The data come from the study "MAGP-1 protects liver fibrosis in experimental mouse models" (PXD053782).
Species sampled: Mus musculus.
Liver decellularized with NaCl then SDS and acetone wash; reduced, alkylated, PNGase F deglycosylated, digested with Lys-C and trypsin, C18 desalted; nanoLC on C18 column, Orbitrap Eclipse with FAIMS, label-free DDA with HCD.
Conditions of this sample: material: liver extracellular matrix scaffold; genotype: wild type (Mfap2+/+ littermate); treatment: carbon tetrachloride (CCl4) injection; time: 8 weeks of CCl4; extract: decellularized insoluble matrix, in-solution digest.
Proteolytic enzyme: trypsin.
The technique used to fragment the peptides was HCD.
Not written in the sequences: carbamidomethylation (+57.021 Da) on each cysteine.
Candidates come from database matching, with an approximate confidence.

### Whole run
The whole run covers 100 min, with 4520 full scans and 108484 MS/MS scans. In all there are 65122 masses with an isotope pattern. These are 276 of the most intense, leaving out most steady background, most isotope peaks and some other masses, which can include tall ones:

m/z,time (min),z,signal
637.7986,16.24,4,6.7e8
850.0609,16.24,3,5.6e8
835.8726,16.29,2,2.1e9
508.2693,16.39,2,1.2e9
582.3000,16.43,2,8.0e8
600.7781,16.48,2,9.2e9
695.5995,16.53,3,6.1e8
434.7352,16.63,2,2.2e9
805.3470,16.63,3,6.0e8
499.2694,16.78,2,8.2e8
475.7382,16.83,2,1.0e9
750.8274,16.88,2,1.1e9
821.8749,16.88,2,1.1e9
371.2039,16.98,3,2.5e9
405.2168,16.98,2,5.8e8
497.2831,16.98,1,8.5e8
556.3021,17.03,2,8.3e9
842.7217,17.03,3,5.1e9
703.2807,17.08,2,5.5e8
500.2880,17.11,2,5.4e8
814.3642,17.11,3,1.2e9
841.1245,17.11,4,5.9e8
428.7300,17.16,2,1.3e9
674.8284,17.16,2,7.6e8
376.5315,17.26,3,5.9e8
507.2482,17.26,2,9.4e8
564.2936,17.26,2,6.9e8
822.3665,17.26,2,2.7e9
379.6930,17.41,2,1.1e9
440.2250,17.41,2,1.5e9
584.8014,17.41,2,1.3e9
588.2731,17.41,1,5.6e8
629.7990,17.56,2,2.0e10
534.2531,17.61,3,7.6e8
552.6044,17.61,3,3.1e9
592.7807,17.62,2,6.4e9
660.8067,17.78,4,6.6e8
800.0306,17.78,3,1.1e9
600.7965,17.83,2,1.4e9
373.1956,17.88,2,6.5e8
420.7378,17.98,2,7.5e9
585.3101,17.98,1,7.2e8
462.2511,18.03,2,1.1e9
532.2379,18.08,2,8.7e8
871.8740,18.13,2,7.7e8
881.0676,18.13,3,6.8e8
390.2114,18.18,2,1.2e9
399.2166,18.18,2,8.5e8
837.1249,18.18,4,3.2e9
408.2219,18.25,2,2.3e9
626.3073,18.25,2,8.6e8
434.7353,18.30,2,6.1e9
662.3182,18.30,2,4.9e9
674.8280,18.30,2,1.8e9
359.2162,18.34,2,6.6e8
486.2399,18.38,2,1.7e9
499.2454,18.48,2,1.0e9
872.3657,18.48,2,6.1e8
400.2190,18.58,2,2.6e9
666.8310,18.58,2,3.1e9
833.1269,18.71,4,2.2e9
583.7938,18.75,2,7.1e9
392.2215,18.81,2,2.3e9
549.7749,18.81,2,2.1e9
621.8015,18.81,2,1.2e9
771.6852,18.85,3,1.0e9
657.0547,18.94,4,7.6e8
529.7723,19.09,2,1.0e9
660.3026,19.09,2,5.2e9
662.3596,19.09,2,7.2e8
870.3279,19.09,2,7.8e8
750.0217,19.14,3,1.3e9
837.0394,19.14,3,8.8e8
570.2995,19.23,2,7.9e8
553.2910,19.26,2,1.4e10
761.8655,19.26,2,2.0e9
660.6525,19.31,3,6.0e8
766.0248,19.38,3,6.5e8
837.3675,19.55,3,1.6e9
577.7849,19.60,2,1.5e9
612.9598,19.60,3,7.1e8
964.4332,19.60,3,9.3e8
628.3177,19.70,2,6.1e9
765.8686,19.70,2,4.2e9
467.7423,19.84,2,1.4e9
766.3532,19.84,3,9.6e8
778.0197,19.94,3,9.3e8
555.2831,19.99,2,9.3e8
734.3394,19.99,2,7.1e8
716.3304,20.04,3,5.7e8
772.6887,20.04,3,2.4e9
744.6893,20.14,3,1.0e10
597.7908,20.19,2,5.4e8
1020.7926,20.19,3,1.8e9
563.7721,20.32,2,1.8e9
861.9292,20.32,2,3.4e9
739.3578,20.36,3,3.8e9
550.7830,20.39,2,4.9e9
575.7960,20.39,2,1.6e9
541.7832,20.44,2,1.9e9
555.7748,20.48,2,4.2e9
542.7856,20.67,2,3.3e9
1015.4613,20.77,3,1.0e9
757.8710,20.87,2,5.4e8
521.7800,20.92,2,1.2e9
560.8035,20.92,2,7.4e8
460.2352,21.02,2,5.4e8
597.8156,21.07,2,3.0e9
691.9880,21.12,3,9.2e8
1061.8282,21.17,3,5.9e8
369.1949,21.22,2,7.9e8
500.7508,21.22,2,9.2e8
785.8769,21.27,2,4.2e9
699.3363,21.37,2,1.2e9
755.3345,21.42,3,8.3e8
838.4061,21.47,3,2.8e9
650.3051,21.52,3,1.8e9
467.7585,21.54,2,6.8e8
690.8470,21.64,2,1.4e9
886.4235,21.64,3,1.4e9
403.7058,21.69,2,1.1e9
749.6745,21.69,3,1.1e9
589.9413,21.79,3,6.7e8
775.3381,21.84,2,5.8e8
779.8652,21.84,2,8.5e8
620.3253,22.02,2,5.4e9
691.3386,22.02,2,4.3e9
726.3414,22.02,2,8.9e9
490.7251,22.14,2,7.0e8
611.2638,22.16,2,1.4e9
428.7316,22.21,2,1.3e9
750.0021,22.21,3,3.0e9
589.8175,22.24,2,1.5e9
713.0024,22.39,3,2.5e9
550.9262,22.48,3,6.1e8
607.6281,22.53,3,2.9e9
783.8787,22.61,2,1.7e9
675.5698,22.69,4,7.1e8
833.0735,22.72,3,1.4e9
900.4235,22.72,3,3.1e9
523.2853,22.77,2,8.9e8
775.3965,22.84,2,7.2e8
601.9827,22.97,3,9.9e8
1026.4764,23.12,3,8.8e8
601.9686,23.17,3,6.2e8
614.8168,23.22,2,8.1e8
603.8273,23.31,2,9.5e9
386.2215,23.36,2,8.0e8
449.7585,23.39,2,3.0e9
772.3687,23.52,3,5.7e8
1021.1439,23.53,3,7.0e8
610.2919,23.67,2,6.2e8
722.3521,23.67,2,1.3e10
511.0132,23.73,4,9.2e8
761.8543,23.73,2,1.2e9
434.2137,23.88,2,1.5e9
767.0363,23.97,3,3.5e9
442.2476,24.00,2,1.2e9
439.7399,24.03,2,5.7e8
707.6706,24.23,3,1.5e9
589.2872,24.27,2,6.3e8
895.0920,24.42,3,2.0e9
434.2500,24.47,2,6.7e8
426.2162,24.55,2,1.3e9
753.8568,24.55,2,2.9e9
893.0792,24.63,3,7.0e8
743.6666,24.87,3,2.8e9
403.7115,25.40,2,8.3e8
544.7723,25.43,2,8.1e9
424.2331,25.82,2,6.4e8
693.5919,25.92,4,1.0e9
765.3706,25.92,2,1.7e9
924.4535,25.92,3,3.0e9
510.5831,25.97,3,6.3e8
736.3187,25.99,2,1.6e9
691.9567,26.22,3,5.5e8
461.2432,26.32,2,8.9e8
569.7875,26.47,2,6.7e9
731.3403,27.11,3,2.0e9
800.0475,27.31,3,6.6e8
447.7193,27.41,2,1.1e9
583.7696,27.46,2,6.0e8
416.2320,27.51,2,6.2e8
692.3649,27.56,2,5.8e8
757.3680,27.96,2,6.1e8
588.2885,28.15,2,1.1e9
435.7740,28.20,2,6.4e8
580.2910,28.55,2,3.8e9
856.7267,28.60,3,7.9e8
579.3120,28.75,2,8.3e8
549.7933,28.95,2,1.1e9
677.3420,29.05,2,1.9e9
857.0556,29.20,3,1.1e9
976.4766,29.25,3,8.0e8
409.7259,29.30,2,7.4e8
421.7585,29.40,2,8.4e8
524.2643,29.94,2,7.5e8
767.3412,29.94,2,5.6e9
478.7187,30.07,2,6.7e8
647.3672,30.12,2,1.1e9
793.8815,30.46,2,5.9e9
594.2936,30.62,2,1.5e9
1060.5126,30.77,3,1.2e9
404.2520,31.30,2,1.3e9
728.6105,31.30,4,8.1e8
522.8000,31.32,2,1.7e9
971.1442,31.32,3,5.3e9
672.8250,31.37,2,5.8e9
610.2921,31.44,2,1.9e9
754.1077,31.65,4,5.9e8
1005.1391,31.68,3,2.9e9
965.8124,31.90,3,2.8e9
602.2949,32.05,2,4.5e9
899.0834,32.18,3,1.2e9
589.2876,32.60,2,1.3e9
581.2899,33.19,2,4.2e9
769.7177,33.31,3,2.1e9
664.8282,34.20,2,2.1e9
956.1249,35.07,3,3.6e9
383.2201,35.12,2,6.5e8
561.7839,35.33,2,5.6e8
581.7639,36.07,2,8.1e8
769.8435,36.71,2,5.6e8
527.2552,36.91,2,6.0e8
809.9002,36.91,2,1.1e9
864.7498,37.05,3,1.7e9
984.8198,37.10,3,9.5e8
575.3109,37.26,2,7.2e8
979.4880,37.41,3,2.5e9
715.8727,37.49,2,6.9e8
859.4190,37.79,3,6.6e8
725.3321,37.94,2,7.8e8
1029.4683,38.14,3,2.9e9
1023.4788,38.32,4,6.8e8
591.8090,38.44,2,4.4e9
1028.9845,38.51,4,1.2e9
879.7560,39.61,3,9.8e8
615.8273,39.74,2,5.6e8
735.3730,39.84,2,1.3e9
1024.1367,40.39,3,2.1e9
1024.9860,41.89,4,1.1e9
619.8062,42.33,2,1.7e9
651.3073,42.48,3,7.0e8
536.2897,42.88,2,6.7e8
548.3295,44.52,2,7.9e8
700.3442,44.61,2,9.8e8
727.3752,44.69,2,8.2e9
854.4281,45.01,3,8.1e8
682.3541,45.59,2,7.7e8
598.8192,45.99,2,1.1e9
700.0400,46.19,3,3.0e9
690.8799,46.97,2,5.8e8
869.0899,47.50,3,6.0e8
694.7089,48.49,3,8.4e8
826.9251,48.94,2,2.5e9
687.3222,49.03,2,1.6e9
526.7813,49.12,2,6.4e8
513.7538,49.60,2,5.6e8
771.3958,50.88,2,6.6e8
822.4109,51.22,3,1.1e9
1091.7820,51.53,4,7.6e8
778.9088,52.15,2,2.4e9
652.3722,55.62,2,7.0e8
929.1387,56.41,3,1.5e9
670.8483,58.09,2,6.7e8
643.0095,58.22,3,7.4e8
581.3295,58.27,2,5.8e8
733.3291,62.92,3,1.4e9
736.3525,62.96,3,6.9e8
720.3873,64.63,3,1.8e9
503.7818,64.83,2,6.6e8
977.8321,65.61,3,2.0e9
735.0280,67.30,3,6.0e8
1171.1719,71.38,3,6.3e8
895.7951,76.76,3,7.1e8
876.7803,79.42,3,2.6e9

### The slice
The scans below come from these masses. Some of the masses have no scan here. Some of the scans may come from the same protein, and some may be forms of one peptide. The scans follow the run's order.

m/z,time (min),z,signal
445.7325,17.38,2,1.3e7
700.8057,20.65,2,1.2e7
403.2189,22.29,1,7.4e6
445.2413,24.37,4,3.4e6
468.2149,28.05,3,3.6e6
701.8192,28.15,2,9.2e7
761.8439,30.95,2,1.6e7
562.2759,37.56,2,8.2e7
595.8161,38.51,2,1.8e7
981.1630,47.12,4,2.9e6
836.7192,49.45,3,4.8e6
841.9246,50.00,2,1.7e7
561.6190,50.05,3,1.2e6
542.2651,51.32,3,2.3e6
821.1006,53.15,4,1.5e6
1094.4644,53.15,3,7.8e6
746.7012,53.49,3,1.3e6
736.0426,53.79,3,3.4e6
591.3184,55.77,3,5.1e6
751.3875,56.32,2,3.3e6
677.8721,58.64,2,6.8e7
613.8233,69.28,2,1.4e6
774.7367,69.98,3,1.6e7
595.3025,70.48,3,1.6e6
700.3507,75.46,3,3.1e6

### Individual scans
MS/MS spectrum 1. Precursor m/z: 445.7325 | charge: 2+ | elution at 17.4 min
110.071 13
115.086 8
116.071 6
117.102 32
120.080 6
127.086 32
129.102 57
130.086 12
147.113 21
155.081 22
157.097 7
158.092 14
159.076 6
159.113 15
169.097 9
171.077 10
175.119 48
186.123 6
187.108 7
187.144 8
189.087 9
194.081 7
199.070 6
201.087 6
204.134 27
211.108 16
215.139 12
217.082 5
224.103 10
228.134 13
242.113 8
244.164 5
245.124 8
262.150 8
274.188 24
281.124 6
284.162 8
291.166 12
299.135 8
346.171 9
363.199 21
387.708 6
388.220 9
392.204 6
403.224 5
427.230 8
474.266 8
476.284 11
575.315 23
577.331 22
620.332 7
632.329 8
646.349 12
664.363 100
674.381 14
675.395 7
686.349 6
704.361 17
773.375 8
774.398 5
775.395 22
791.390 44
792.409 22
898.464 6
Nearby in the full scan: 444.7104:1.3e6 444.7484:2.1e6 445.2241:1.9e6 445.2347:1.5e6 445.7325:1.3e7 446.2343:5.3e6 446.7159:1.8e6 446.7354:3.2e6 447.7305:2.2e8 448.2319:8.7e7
Annotation:
175.119  y1
791.390  y7
274.188  y2
575.315  y5
704.361  y6
159.113  a2
158.092  y1-NH3
169.097  b2-H2O
773.375  y7-H2O
474.266  y4
187.108  b2
686.349  y6-H2O
Best match: VSETAEVR (99%)
Source protein: TATA element modulatory factor (Tmf1, B9EKI3)

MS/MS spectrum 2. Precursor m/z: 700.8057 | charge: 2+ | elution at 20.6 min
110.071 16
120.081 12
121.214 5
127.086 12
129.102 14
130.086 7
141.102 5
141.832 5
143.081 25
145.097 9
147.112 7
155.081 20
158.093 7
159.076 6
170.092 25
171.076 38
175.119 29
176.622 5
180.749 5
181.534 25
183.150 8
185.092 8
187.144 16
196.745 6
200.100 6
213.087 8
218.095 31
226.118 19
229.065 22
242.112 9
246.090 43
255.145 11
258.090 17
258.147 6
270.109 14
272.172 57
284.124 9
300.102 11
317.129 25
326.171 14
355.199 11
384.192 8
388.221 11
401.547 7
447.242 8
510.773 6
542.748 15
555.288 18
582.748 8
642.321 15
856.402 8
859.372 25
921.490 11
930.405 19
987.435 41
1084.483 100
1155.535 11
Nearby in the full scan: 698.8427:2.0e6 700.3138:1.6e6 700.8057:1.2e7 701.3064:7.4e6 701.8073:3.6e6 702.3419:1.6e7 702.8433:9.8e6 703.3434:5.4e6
Annotation:
1084.483  y11
272.172  y2
246.090  b2
987.435  y10
218.095  a2
175.119  y1
317.129  b3
859.372  y8
229.065  b2-NH3
155.081  internal-PG
930.405  y9
226.118  internal-APG
555.288  y5
642.321  y6
542.748  y11 2+
127.086  internal-PG-CO
255.145  y2-NH3
300.102  b3-NH3
242.112  internal-SPG
284.124  internal-PGE
384.192  y3-NH3
185.092  internal-SP
158.093  y1-NH3
Best match: NMAPGAGCSPGEPR (99%)
Source protein: 182 kDa tankyrase-1-binding protein (Tnks1bp1, P58871)

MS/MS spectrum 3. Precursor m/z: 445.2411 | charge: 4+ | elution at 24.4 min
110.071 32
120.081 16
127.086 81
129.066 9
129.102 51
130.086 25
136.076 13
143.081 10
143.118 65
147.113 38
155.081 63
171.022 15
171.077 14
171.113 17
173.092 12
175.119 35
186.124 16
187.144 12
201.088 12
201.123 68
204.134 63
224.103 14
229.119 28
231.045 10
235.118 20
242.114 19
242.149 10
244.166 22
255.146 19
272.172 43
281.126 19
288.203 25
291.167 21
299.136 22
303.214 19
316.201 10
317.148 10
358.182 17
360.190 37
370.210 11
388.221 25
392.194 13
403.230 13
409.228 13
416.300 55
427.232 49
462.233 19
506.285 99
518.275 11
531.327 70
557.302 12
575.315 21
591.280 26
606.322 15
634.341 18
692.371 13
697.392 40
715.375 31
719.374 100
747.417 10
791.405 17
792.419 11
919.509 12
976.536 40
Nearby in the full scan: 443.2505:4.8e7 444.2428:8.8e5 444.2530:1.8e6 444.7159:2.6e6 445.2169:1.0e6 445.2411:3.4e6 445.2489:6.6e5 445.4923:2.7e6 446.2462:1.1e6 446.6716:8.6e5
Annotation:
506.285  y4
272.172  y2
976.536  y9
175.119  y1
110.071  imm. H
255.146  y2-NH3
634.341  y5
409.228  y3
919.509  y8
557.302  y10 2+
242.149  b3
747.417  y6
129.066  b2
Best match: GALGPPTAHGATLQPHPR (99%)
Source protein: Thyroid receptor-interacting protein 6 (Trip6, Q9Z1Y4)

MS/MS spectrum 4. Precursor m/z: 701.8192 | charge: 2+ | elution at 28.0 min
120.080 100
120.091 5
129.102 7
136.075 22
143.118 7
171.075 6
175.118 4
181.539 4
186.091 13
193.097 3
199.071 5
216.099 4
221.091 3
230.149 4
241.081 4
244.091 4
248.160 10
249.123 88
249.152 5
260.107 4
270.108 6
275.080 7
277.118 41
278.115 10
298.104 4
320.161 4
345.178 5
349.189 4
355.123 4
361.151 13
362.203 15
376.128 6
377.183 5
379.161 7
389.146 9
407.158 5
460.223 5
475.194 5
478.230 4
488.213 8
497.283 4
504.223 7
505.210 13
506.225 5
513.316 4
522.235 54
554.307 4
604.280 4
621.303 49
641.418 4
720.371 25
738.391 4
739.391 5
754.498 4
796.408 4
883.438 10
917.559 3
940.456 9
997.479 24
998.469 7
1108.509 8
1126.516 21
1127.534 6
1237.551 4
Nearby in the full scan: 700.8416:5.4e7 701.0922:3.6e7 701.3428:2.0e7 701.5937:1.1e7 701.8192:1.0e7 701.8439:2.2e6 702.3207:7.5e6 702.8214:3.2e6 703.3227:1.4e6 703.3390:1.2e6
Annotation:
120.080  imm. F
249.123  a2
522.235  y4
621.303  y5
277.118  b2
720.371  y6
997.479  y9
136.075  imm. Y
1126.516  y10
362.203  y3
505.210  y4-NH3
278.115  internal-GGY
883.438  y7
248.160  y2
940.456  y8
1108.509  y10-H2O
275.080  internal-CN
129.102  y1-H2O
504.223  y4-H2O
376.128  internal-CNT
377.183  internal-GGYV
345.178  y3-NH3
407.158  internal-EGGY
475.194  internal-VCNT
604.280  y5-NH3
244.091  internal-EGG
260.107  internal-VC
216.099  internal-NT
230.149  y2-H2O
1237.551  y11-H2O
320.161  internal-GYV
193.097  internal-GY-CO
221.091  internal-GY
Best match: FEEGGYVVCNTK (99%)
Source protein: Galectin-9 (Lgals9, O08573)

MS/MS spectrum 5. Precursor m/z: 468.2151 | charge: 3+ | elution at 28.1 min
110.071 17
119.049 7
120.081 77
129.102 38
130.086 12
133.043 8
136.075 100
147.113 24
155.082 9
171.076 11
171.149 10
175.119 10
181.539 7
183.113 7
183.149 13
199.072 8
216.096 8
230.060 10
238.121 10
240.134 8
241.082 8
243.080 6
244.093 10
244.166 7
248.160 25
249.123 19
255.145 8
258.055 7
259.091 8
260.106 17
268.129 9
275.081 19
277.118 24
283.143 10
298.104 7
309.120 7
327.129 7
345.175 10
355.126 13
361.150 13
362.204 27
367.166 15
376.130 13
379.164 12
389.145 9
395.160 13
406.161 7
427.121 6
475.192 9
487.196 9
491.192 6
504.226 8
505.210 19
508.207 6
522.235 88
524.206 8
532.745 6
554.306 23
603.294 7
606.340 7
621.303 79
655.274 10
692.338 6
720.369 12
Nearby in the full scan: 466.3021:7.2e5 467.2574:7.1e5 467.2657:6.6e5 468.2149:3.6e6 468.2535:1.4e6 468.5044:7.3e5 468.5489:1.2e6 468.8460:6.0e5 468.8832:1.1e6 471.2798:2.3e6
Same neutral mass as scan 4, in a different charge state and at about the same time. Recurring here: that scan's b2, y2, y3, y4, y5 and y6.
Annotation:
136.075  imm. Y
522.235  y4
621.303  y5
120.081  imm. F
129.102  y1-H2O
362.204  y3
248.160  y2
147.113  y1
277.118  b2
275.081  internal-CN
249.123  a2
505.210  y4-NH3
260.106  internal-VC
376.130  internal-CNT
130.086  y1-NH3
720.369  y6
345.175  y3-NH3
244.093  internal-EGG
241.082  internal-EE-H2O
504.226  y4-H2O
216.096  internal-NT
259.091  internal-EE
133.043  imm. C(cam)
603.294  y5-H2O
406.161  b3
Best match: FEEGGYVVCNTK (99%)
Source protein: Galectin-9 (Lgals9, O08573)

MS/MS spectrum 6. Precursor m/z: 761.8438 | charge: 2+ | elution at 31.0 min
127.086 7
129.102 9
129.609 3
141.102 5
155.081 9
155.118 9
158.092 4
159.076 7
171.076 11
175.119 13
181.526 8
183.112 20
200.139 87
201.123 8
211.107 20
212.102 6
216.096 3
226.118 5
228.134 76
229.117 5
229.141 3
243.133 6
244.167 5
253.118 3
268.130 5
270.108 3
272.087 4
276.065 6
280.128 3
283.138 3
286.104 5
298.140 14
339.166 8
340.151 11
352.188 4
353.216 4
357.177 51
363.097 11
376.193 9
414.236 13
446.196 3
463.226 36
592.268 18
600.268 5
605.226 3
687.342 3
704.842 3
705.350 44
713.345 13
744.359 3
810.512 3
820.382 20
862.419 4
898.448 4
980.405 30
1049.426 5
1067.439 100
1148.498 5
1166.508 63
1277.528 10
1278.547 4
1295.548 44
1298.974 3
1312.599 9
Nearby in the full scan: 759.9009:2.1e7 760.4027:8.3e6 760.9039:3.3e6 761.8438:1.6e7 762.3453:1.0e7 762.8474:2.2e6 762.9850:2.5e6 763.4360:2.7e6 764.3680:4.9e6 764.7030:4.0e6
Annotation:
1067.439  y10
200.139  a2
228.134  b2
1166.508  y11
357.177  b3
1295.548  y12
705.350  y7
463.226  y5
980.405  y9
211.107  b2-NH3
820.382  y8
592.268  y6
175.119  y1
340.151  b3-NH3
363.097  internal-SCD
1277.528  y12-H2O
376.193  y4
201.123  internal-EV-CO
339.166  b3-H2O
276.065  internal-CD
243.133  internal-LE
1148.498  y11-H2O
1049.426  y10-H2O
229.117  internal-EV
158.092  y1-NH3
446.196  y5-NH3
687.342  y7-H2O
Best match: NLEVSCDLESGGSR (99%)
Source protein: 182 kDa tankyrase-1-binding protein (Tnks1bp1, P58871)

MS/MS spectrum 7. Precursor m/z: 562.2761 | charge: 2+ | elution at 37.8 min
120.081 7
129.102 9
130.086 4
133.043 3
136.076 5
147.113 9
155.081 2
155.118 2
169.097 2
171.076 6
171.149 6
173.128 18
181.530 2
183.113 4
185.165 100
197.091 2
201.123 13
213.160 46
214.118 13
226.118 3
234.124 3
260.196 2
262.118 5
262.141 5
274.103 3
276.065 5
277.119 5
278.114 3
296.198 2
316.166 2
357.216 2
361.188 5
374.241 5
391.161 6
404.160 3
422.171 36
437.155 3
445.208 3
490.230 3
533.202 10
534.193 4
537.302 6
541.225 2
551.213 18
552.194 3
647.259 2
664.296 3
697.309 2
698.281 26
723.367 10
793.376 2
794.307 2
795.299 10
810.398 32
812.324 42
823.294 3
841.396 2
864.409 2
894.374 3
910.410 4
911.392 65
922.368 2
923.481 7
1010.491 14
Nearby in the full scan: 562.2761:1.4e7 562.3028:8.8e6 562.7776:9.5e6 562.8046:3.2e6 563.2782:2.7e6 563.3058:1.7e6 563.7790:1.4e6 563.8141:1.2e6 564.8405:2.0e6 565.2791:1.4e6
Annotation:
185.165  a2
911.392  y7
213.160  b2
812.324  y6
422.171  y3
698.281  y5
551.213  y4
214.118  internal-VN
795.299  y6-NH3
533.202  y4-H2O
129.102  y1-H2O
147.113  y1
120.081  imm. F
391.161  internal-NFQ[+0.9840]
361.188  internal-VNF
262.118  internal-NF
262.141  y2
277.119  internal-FQ[+0.9840]
276.065  internal-CD
130.086  y1-NH3
490.230  internal-VNFQ[+0.9840]
234.124  internal-NF-CO
133.043  imm. C(cam)
404.160  y3-H2O
894.374  y7-NH3
794.307  y6-H2O
Best match: LVVNFQ[+0.9840]CDK (99%)
Source protein: Protein-glutamine gamma-glutamyltransferase 2 (Tgm2, P21981)

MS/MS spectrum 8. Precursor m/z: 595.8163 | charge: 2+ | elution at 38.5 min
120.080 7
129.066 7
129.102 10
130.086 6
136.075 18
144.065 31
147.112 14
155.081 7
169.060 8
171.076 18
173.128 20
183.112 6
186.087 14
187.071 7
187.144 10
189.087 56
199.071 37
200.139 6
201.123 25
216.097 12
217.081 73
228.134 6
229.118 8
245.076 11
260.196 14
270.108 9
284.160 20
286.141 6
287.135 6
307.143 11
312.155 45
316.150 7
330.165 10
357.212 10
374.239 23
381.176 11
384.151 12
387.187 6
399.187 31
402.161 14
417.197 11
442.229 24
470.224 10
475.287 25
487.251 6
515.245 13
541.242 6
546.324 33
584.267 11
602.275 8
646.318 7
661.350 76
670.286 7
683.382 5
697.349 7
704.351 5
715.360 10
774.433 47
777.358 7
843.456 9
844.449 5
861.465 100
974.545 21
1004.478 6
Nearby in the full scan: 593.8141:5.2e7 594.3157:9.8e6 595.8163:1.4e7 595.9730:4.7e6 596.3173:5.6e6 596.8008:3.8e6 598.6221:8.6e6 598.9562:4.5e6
Annotation:
861.465  y8
661.350  y6
217.081  b2
189.087  a2
774.433  y7
312.155  b3-H2O
199.071  b2-H2O
546.324  y5
399.187  b4-H2O
201.123  internal-LS
475.287  y4
374.239  y3
974.545  y9
173.128  internal-LS-CO
147.112  y1
402.161  internal-N[+0.9840]ATN
260.196  y2
216.097  internal-TN
417.197  b4
357.212  y3-NH3
330.165  b3
129.102  y1-H2O
843.456  y8-H2O
229.118  internal-IN[+0.9840]
316.150  internal-SIN[+0.9840]
187.071  internal-N[+0.9840]A
287.135  internal-ATN
183.112  internal-LS-H2O
200.139  internal-NI-CO
387.187  internal-SIN[+0.9840]A
130.086  y1-NH3
228.134  internal-NI
Best match: DTLSIN[+0.9840]ATNIK (99%)
Source protein: Epidermal growth factor receptor (Egfr, Q01279)

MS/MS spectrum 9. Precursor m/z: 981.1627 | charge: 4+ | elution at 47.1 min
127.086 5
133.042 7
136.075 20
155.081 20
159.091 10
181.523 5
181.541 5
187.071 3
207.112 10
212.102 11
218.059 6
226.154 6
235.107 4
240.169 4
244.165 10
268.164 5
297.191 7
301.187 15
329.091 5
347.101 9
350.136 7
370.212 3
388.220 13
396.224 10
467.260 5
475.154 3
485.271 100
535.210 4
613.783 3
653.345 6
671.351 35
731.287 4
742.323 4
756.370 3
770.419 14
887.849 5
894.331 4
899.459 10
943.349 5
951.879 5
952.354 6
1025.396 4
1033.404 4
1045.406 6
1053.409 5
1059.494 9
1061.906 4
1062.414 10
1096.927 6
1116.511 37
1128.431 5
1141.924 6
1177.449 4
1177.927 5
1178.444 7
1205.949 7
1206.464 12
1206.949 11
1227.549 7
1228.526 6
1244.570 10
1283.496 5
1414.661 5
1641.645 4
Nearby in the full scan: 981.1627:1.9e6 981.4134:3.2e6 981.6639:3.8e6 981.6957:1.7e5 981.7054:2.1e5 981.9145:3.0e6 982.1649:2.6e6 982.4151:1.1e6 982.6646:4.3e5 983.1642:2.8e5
Annotation:
485.271  y5
1116.511  y10
671.351  y6
155.081  internal-GP
136.075  imm. Y
301.187  y3
770.419  y7
388.220  y4
212.102  internal-GPG
244.165  y2
159.091  imm. W
207.112  a2
1244.570  y11
396.224  internal-PGLQ
899.459  y8
1059.494  y9
347.101  internal-AN[+0.9840]C
1227.549  y11-NH3
350.136  b3
1205.949  b21 2+
133.042  imm. C(cam)
653.345  y6-H2O
226.154  y2-H2O
1045.406  b9
1141.924  b19 2+
218.059  internal-GC
1414.661  y13
943.349  b16-NH3 2+
951.879  b16 2+
1053.409  b18-NH3 2+
467.260  y5-H2O
268.164  internal-PGL
127.086  internal-GP-CO
731.287  b7-NH3
235.107  b2
1641.645  b14
1061.906  b18 2+
1033.404  b17 2+
1177.449  b20 2+
535.210  b5
756.370  y14 2+
187.071  internal-AD
613.783  y11-H2O 2+
370.212  y4-H2O
Best match: YADANNVCHLCHAN[+0.9840]CTYGCAGPGLQGCEVWPSGPK (75%); else YADANN[+0.9840]VCHLCHANCTYGCAGPGLQGCEVWPSGPK (15%)
Source protein: Epidermal growth factor receptor (Egfr, Q01279)

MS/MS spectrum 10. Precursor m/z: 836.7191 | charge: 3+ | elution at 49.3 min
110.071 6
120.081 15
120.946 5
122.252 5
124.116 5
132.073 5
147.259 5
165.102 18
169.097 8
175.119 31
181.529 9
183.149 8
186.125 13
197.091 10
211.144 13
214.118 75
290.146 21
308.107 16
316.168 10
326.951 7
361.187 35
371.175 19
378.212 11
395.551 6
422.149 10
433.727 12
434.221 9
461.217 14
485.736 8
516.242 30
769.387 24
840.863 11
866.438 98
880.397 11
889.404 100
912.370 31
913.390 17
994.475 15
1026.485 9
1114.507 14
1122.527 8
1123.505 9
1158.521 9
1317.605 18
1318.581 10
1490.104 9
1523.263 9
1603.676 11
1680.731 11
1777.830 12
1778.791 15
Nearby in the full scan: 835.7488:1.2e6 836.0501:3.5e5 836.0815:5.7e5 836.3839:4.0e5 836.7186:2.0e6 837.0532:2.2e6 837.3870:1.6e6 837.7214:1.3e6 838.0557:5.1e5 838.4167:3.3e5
Annotation:
889.404  y15 2+
866.438  y8
214.118  b2
361.187  b3
175.119  y1
516.242  y4
769.387  y7
290.146  y2
371.175  internal-CPL
1317.605  y11
308.107  internal-FC
994.475  y17 2+
120.081  imm. F
461.217  internal-PPEH
186.125  a2
211.144  internal-PL
1777.830  y15
433.727  y8 2+
1680.731  y14
880.397  y15-H2O 2+
840.863  y14 2+
422.149  internal-NFC
197.091  b2-NH3
1158.521  b20-H2O 2+
183.149  internal-PL-CO
110.071  imm. H
Best match: VNFCPLPPEHCYQPPGVPEDR (99%)
Source protein: Thyroid receptor-interacting protein 6 (Trip6, Q9Z1Y4)

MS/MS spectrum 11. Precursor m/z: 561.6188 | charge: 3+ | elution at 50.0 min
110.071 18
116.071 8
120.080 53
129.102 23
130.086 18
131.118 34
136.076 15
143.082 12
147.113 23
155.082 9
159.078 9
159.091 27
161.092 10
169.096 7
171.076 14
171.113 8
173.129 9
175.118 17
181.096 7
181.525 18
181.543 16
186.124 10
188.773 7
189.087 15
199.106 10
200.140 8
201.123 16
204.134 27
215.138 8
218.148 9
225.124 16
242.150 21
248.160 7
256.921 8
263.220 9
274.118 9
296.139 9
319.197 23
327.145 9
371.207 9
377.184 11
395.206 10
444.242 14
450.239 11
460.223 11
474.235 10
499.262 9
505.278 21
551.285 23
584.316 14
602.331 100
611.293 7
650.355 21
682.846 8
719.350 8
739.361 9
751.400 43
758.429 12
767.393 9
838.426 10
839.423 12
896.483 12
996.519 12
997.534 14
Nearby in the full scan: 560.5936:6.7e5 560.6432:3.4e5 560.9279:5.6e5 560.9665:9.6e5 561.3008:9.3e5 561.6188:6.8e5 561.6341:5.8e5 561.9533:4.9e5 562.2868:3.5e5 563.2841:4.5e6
Annotation:
120.080  imm. F
751.400  y7
319.197  y3
129.102  y1-H2O
147.113  y1
551.285  y5
650.355  y6
130.086  y1-NH3
201.123  y2-NH3
189.087  b2
171.076  b2-H2O
450.239  y4
161.092  a2
739.361  y15-NH3 2+
218.148  y2
200.140  y2-H2O
Best match: STGGAPTFNVTVTMTAK (99%)
Source protein: Profilin-1 (Pfn1, P62962)

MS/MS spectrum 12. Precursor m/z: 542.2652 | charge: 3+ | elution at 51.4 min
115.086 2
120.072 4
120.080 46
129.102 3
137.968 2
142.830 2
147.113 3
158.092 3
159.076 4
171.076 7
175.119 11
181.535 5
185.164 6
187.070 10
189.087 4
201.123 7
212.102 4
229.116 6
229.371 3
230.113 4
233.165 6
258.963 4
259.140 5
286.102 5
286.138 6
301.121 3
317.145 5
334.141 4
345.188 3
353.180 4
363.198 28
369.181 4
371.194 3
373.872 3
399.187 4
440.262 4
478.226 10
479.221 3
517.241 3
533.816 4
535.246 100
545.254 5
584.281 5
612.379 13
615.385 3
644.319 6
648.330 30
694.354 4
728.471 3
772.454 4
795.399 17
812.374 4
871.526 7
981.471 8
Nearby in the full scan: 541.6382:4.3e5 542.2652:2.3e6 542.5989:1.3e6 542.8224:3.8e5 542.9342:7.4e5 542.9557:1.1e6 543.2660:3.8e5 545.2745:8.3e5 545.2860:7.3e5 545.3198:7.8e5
Annotation:
535.246  y5
120.080  imm. F
648.330  y6
363.198  y3
795.399  y7
175.119  y1
187.070  internal-GE
478.226  y4
981.471  y9
171.076  internal-ST-H2O
201.123  a2
644.319  b6
286.138  internal-VGE
229.116  b2
545.254  b5
317.145  internal-STQ
259.140  y2-NH3
212.102  internal-TQ-H2O
230.113  internal-TQ
159.076  internal-GE-CO
334.141  internal-GEF
399.187  b4-H2O
812.374  b8-H2O
189.087  internal-ST
345.188  y3-H2O
517.241  y5-H2O
158.092  y1-NH3
Best match: LDSTQVGEFLGDSTR (99%)
Source protein: Brefeldin A-inhibited guanine nucleotide-exchange protein 2 (Arfgef2, A2A5R2)

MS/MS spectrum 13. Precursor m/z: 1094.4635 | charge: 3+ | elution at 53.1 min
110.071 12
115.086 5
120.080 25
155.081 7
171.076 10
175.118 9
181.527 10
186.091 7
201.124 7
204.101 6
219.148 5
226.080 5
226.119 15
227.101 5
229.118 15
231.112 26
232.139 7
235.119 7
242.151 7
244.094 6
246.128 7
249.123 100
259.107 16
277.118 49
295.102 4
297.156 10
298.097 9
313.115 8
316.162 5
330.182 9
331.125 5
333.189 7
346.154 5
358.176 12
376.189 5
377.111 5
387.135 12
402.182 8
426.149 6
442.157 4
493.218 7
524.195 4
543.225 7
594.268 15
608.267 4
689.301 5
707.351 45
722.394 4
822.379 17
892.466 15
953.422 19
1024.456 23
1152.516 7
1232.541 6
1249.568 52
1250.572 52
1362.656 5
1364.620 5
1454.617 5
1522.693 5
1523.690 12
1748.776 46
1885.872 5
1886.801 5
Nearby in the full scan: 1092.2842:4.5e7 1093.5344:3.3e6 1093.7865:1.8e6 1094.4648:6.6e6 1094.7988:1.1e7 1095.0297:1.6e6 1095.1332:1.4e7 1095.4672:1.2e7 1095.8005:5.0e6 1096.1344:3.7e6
Annotation:
249.123  a2
1250.572  y11 isotope
1249.568  y11
277.118  b2
1748.776  y15
707.351  y6
120.080  imm. F
1024.456  y9
953.422  y8
822.379  y7
259.107  b2-H2O
594.268  y5
229.118  internal-VE
226.119  internal-PQ
387.135  internal-PEC
110.071  imm. H
358.176  b3-H2O
297.156  internal-PQA
298.097  internal-CH
175.118  y1
313.115  internal-ENS-H2O
402.182  internal-CIQ
201.124  internal-VE-CO
543.225  internal-PQAMN[+0.9840]
1152.516  y10
232.139  y2
235.119  internal-HP
333.189  y3
242.151  internal-IQ
493.218  y4
244.094  internal-EN
1232.541  y11-NH3
1522.693  y13
377.111  internal-SEC
227.101  internal-PE
316.162  y3-NH3
331.125  internal-ENS
1362.656  y12
376.189  b3
524.195  internal-CHPE
Best match: EFVENSECIQCHPECLPQAMN[+0.9840]ITCTGR (99%)
Source protein: Epidermal growth factor receptor (Egfr, Q01279)

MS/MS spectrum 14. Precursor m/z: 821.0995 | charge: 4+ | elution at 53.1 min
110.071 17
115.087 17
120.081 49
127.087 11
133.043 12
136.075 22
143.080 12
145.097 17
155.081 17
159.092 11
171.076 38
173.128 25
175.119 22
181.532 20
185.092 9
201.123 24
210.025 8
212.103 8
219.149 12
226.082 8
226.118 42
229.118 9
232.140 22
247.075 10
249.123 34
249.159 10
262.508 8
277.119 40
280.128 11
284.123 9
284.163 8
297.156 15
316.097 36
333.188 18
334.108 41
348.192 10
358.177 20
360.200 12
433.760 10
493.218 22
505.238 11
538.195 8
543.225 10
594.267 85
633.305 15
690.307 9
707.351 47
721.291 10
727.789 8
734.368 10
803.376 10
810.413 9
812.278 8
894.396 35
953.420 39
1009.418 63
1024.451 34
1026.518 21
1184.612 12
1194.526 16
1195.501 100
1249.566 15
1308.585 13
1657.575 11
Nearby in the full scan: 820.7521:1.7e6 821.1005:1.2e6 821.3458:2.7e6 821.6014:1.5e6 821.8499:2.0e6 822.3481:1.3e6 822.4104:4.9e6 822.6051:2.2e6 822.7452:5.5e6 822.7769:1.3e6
The same neutral mass as scan 13, in a different charge state and at about the same time. Recurring here: that scan's y2, y3, y4, y5, y6, y8, y9 and y11.
Annotation:
594.267  y5
120.081  imm. F
707.351  y6
277.119  b2
953.420  y8
1024.451  y9
249.123  a2
493.218  y4
232.140  y2
175.119  y1
358.177  b3-H2O
333.188  y3
110.071  imm. H
1249.566  y11
297.156  internal-PQA
133.043  imm. C(cam)
348.192  a3
543.225  internal-PQAMN[+0.9840]
Best match: EFVENSECIQCHPECLPQAMN[+0.9840]ITCTGR (90%)
Source protein: Epidermal growth factor receptor (Egfr, Q01279)

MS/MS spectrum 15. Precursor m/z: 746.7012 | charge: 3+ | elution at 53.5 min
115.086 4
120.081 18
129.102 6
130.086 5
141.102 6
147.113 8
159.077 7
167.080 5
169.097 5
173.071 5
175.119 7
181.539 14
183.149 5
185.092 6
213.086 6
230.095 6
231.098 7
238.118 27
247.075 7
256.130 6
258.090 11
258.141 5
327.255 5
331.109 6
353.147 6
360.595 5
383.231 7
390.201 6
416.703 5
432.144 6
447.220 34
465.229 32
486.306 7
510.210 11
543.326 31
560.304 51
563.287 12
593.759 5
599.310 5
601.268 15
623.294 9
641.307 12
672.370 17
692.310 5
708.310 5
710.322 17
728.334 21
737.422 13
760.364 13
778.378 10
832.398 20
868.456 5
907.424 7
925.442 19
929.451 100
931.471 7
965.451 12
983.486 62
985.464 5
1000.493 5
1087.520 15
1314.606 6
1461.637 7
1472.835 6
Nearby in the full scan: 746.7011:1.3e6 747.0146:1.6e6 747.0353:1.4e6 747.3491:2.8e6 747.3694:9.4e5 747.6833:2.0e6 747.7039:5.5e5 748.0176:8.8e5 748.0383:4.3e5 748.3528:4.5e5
Annotation:
929.451  y8
983.486  b10
465.229  y8 2+
543.326  y5
238.118  internal-PAS-H2O
832.398  y7
672.370  y6
601.268  internal-PSGLMD
1087.520  y10
737.422  b8
258.090  internal-PC
175.119  y1
383.231  b4
159.077  internal-AS
247.075  internal-MD
486.306  y4
230.095  internal-PC-CO
141.102  internal-PA-CO
213.086  internal-DP
256.130  internal-PAS
185.092  internal-PS
868.456  b9
1000.493  y9
169.097  internal-PA
416.703  y7 2+
167.080  internal-PS-H2O
183.149  a2
Best match: IPATPSGLMDPASAPCEGPITR (99%)
Source protein: Proteasome subunit beta type-4 (Psmb4, P99026)

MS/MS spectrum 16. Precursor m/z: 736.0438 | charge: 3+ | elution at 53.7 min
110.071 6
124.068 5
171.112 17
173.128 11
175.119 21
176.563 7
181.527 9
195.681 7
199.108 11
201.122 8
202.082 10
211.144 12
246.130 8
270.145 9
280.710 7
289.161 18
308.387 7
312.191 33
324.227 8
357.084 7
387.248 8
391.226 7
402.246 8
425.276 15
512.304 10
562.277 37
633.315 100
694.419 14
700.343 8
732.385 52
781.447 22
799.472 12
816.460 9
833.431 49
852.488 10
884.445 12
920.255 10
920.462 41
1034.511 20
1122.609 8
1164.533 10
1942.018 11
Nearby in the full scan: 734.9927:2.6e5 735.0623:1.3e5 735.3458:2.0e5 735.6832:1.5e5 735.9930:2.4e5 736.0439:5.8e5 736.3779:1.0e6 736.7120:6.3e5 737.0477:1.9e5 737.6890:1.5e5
Annotation:
633.315  y5
732.385  y6
833.431  y7
920.462  y8
562.277  y4
312.191  b3
781.447  b8-H2O
175.119  y1
1034.511  y9
289.161  y2
171.112  a2
425.276  b4
694.419  b7-H2O
211.144  internal-PL
173.128  internal-LS-CO
199.108  b2
512.304  b5
852.488  b9-H2O
202.082  internal-SN
201.122  internal-LS
402.246  y3
324.227  internal-PLL
Best match: TPLLSSLSATSNNSTVACINR (99%)
Source protein: Epidermal growth factor receptor (Egfr, Q01279)

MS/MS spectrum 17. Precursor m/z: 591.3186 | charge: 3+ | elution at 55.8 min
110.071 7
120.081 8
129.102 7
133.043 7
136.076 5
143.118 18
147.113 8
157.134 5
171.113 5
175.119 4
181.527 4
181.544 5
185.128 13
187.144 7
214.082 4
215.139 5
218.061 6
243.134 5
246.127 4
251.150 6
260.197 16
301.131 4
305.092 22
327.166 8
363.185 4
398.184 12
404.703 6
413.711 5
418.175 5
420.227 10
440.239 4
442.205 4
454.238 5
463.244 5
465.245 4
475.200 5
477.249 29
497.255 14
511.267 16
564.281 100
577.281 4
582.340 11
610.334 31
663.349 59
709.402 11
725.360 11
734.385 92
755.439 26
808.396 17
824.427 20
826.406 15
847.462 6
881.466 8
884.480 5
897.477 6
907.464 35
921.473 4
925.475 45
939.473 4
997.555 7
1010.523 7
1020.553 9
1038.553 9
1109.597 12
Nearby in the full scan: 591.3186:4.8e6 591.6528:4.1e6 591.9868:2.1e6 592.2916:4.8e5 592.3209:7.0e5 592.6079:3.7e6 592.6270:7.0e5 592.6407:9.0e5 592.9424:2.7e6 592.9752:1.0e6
Annotation:
564.281  y5
734.385  y7
663.349  y6
925.475  b8
907.464  b8-H2O
610.334  b5
477.249  y4
305.092  internal-SGC
824.427  b7
143.118  internal-AV-CO
511.267  internal-PYHL
260.197  y2
497.255  b4
185.128  internal-IA
1109.597  b10
398.184  internal-PYH
725.360  internal-PYHLVD
709.402  b6
582.340  a5
420.227  y3
1020.553  b9-H2O
1038.553  b9
147.113  y1
129.102  y1-H2O
110.071  imm. H
187.144  internal-TI-CO
133.043  imm. C(cam)
847.462  y8
218.061  internal-GC
251.150  internal-HL
897.477  a8
463.244  b8 2+
157.134  internal-IA-CO
136.076  imm. Y
418.175  internal-SGCL
454.238  b8-H2O 2+
171.113  internal-AV
215.139  internal-TI
301.131  internal-YH
465.245  internal-HLVD
Best match: VPYHLVDTIAVSGCLK (99%)
Source protein: Galectin-9 (Lgals9, O08573)

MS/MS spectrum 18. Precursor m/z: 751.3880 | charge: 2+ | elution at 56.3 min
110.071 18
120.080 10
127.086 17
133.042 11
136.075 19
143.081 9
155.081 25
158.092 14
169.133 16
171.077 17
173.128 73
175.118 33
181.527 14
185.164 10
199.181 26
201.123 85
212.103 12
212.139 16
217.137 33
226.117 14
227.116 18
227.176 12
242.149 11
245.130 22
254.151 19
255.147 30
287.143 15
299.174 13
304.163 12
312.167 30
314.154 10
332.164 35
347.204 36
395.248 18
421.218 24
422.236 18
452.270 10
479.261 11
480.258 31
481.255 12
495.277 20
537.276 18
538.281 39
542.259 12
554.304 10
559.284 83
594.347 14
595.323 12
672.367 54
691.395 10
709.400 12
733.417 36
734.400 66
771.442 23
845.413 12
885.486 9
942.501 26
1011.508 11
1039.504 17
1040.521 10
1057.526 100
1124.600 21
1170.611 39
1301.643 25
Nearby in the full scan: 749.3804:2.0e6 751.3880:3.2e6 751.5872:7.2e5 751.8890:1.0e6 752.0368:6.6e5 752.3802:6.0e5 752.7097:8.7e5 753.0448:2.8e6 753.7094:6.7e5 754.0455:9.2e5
Annotation:
1057.526  y10
201.123  b2
559.284  y5
173.128  a2
672.367  y6
1170.611  y11
347.204  y3
332.164  b3
175.118  y1
217.137  internal-IM-CO
942.501  y9
1301.643  y12
771.442  y7
245.130  internal-IM
158.092  y1-NH3
542.259  b5-H2O
314.154  b3-H2O
885.486  y8
Best match: SIMIS[+27.9949]GNVLPDATR (90%)
Source protein: Galectin-9 (Lgals9, O08573)

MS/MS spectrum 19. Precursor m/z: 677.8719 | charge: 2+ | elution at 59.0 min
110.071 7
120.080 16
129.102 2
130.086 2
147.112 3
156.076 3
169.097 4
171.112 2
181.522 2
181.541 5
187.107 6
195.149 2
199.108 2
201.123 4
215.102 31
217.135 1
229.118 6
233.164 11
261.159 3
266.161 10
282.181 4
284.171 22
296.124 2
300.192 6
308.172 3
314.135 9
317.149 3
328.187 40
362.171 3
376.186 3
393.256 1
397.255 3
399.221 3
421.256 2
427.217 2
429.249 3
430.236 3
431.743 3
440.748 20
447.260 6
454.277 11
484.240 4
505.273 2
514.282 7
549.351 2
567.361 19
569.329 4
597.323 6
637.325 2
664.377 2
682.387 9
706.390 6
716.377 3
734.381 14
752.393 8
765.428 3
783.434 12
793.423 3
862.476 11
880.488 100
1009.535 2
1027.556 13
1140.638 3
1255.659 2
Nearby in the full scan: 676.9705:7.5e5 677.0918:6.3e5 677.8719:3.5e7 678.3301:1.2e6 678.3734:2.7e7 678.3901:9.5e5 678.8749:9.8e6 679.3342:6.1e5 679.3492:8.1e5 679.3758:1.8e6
Annotation:
880.488  y8
328.187  b3
215.102  b2
284.171  y2
440.748  y8 2+
567.361  y5
120.080  imm. F
1027.556  y9
783.434  y7
454.277  y4
233.164  internal-LF-CO
862.476  y8-H2O
266.161  y2-H2O
314.135  internal-PTD
682.387  y6
514.282  y9 2+
110.071  imm. H
300.192  a3
187.107  a2
597.323  internal-PTDIGL
229.118  internal-DL
484.240  internal-PTDIG
201.123  internal-DL-CO
431.743  y8-H2O 2+
1140.638  y10
147.112  y1
261.159  internal-LF
376.186  internal-DLF
308.172  internal-GLH
765.428  y7-H2O
399.221  internal-DIGL
397.255  y3
199.108  internal-PT
129.102  y1-H2O
171.112  internal-IG
1255.659  y11
427.217  internal-PTDI
421.256  internal-IGLH
664.377  y6-H2O
130.086  y1-NH3
505.273  y9-H2O 2+
296.124  internal-PTD-H2O
Best match: VDLFPTDIGLHK (99%)
Source protein: Protein-glutamine gamma-glutamyltransferase 2 (Tgm2, P21981)

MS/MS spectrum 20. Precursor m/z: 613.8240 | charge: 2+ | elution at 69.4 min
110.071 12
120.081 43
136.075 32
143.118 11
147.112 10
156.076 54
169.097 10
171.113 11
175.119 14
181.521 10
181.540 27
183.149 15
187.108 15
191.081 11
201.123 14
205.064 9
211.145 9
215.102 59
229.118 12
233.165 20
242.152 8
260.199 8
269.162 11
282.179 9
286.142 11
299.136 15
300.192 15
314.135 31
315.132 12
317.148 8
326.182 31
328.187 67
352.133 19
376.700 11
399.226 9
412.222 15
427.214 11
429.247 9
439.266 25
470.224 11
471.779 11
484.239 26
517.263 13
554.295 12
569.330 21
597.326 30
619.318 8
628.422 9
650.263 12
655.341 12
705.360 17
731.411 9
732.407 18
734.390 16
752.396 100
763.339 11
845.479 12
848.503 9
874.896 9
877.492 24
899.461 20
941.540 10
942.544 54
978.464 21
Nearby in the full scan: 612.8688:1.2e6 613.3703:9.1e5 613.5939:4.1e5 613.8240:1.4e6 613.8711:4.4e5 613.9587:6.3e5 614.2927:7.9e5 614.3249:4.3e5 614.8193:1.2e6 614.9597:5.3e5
Relative to scan 19, this peptide measures about 128.10 Da lighter. Shared peaks include that scan's b2 and b3. Shifted by that mass: scan 19's y2 to 156.076 (y1 here), y3 to 269.162 (y2 here), y4 to 326.182 (y3 here), y5 to 439.266 (y4 here), y6 to 554.295 (y5 here).
Annotation:
752.396  y7
328.187  b3
215.102  b2
156.076  y1
120.081  imm. F
314.135  internal-PTD
326.182  y3
597.326  internal-PTDIGL
484.239  internal-PTDIG
439.266  y4
899.461  y8
734.390  y7-H2O
300.192  a3
187.108  a2
201.123  internal-DL-CO
229.118  internal-DL
655.341  y6
554.295  y5
110.071  imm. H
269.162  y2
171.113  internal-IG
143.118  internal-IG-CO
376.700  y7 2+
286.142  internal-DIG
399.226  internal-DIGL
Best match: VDLFPTDIGLH (99%)
Source protein: Protein-glutamine gamma-glutamyltransferase 2 (Tgm2, P21981)

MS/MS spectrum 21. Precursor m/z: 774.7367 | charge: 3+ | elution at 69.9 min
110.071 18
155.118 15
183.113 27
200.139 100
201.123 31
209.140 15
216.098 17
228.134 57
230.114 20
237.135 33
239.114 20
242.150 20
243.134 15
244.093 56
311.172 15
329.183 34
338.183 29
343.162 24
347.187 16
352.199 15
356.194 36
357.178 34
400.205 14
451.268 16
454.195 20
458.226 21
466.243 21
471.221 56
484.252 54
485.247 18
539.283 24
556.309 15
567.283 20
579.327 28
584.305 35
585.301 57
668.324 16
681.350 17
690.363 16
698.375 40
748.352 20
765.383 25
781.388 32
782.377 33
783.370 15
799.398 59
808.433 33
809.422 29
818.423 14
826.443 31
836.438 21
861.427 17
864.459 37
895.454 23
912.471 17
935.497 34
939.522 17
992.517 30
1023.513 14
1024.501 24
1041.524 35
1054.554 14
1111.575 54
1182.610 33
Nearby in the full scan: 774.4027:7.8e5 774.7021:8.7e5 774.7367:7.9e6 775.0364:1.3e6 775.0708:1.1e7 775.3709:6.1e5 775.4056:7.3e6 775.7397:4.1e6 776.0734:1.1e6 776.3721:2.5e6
Annotation:
200.139  a2
799.398  b7
228.134  b2
585.301  y5
244.093  internal-QD
471.221  b4
484.252  y4
1111.575  y10
356.194  b3
584.305  b5
1041.524  b9
329.183  y3-H2O
357.178  internal-LQD
237.135  internal-HV
1182.610  y11
782.377  b7-NH3
808.433  y7-H2O
781.388  b7-H2O
826.443  y7
338.183  b3-H2O
809.422  y7-NH3
343.162  internal-DIN
1024.501  b9-NH3
895.454  b8-NH3
466.243  y4-H2O
458.226  internal-NTLE
242.150  internal-LQ
567.283  b5-NH3
239.114  internal-TH
230.114  y2-H2O
454.195  b4-NH3
110.071  imm. H
939.522  y8
216.098  internal-NT
681.350  y6-NH3
912.471  b8
451.268  internal-LTHV
243.134  internal-LE
352.199  internal-LTH
209.140  internal-HV-CO
556.309  a5
1054.554  y9
1023.513  b9-H2O
Best match: NLQDINTLEVAGDIQLTHVQT (99%)
Source protein: Galectin-9 (Lgals9, O08573)

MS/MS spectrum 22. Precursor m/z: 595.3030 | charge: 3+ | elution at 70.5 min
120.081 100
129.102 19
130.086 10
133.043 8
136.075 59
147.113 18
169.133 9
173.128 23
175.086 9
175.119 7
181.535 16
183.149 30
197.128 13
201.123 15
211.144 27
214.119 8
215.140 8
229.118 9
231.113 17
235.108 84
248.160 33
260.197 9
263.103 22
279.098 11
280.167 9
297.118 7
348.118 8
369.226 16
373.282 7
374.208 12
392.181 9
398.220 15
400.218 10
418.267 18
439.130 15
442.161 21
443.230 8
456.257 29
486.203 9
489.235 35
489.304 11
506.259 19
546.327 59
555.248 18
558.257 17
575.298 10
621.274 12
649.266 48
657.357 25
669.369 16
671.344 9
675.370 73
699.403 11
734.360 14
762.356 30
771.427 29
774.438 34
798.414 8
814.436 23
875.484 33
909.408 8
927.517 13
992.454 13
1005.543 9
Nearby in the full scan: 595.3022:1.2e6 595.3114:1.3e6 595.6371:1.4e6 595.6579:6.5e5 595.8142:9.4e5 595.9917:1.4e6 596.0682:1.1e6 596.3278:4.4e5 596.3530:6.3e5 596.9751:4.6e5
Annotation:
120.081  imm. F
675.370  y7
546.327  y6
136.075  imm. Y
649.266  b5
489.235  b4
774.438  y8
875.484  y9
248.160  y2
762.356  b6
183.149  a2
211.144  b2
657.357  y7-H2O
129.102  y1-H2O
147.113  y1
418.267  y4
201.123  y4-NH3 2+
439.130  internal-YDC
734.360  a6
992.454  b8-H2O
197.128  internal-LT-H2O
621.274  a5
374.208  b3
489.304  y5
279.098  internal-YD
130.086  y1-NH3
229.118  internal-VE
392.181  internal-LYD
215.140  internal-LT
133.043  imm. C(cam)
Best match: PLYDCIFTVEGAGLTK (99%)
Source protein: Protein-glutamine gamma-glutamyltransferase 2 (Tgm2, P21981)

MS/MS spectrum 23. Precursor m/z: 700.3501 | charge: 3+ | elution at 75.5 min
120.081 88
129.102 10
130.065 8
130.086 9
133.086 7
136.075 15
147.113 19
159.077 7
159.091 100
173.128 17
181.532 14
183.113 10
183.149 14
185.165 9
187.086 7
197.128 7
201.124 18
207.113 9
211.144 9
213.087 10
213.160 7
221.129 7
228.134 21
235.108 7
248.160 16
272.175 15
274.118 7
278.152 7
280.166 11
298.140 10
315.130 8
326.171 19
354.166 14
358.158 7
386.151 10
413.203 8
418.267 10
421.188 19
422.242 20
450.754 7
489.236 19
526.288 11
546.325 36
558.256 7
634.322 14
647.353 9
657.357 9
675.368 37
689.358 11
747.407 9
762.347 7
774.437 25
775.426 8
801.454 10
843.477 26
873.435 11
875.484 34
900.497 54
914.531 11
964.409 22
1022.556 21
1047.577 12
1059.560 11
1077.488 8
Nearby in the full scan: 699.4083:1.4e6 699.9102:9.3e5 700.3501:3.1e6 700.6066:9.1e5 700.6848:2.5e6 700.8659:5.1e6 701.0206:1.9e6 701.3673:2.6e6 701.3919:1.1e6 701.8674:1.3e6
Against scan 22, this peptide measures about 315.14 Da heavier. The peaks in common include that scan's y1, y2, y4, y6, y7, y8 and y9. Shifted by that mass: that scan's b2 to 526.288 (b5 here), b3 to 689.358 (b6 here), b5 to 964.409 (b8 here), b6 to 1077.488 (b9 here).
Annotation:
120.081  imm. F
675.368  y7
546.325  y6
875.484  y9
774.437  y8
964.409  b8
1022.556  y10
326.171  internal-DPL
421.188  internal-CIF
147.113  y1
489.236  internal-DPLY
201.124  b2
173.128  a2
248.160  y2
136.075  imm. Y
183.149  internal-PL-CO
526.288  b5
689.358  b6
298.140  b3-H2O
418.267  y4
213.087  internal-DP
129.102  y1-H2O
183.113  b2-H2O
211.144  internal-PL
130.086  y1-NH3
657.357  y7-H2O
315.130  internal-EGAG
1077.488  b9
413.203  b4
762.347  internal-PLYDCI
Best match: LSDPLYDCIFTVEGAGLTK (99%)
Source protein: Protein-glutamine gamma-glutamyltransferase 2 (Tgm2, P21981)

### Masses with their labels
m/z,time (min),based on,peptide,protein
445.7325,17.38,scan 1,VSETAEVR,Tmf1
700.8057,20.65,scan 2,NMAPGAGCSPGEPR,Tnks1bp1
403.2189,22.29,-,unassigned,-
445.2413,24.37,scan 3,GALGPPTAHGATLQPHPR,Trip6
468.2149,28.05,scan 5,FEEGGYVVCNTK,Lgals9
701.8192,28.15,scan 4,FEEGGYVVCNTK,Lgals9
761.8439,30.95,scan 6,NLEVSCDLESGGSR,Tnks1bp1
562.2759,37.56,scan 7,LVVNFQ[+0.9840]CDK,Tgm2
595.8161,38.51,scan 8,DTLSIN[+0.9840]ATNIK,Egfr
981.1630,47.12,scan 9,YADANNVCHLCHAN[+0.9840]CTYGCAGPGLQGCEVWPSGPK (site uncertain),Egfr
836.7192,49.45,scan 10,VNFCPLPPEHCYQPPGVPEDR,Trip6
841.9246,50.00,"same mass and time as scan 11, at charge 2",STGGAPTFNVTVTMTAK,Pfn1
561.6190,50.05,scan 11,STGGAPTFNVTVTMTAK,Pfn1
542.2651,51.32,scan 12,LDSTQVGEFLGDSTR,Arfgef2
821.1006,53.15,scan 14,EFVENSECIQCHPECLPQAMN[+0.9840]ITCTGR,Egfr
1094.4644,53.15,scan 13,EFVENSECIQCHPECLPQAMN[+0.9840]ITCTGR,Egfr
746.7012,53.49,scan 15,IPATPSGLMDPASAPCEGPITR,Psmb4
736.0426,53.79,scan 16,TPLLSSLSATSNNSTVACINR,Egfr
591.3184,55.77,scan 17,VPYHLVDTIAVSGCLK,Lgals9
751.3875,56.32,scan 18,SIMIS[+27.9949]GNVLPDATR,Lgals9
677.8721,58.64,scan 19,VDLFPTDIGLHK,Tgm2
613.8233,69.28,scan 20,VDLFPTDIGLH,Tgm2
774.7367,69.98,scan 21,NLQDINTLEVAGDIQLTHVQT,Lgals9
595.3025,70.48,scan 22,PLYDCIFTVEGAGLTK,Tgm2
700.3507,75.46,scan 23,LSDPLYDCIFTVEGAGLTK,Tgm2

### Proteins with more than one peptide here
- Scans 2 and 6: 2 peptides of 182 kDa tankyrase-1-binding protein (Tnks1bp1, P58871). These scans cover residues 1282-1295 and 1312-1325 of its 1720 residues.
- Scans 3 and 10: 2 peptides of Thyroid receptor-interacting protein 6 (Trip6, Q9Z1Y4). These scans cover residues 26-64 of its 480 residues.
- Scans 4, 5, 17, 18 and 21: 4 peptides of Galectin-9 (Lgals9, O08573). These scans cover residues 65-76, 125-140, 238-251 and 333-353 of its 353 residues.
- Scans 7, 19, 20, 22 and 23: 5 peptides of Protein-glutamine gamma-glutamyltransferase 2 (Tgm2, P21981). These scans cover residues 612-630 and 651-671 of its 686 residues.
- Scans 8, 9, 13, 14 and 16: 4 peptides of Epidermal growth factor receptor (Egfr, Q01279). These scans cover residues 347-357, 548-574, 610-644 and 1034-1054 of its 1210 residues.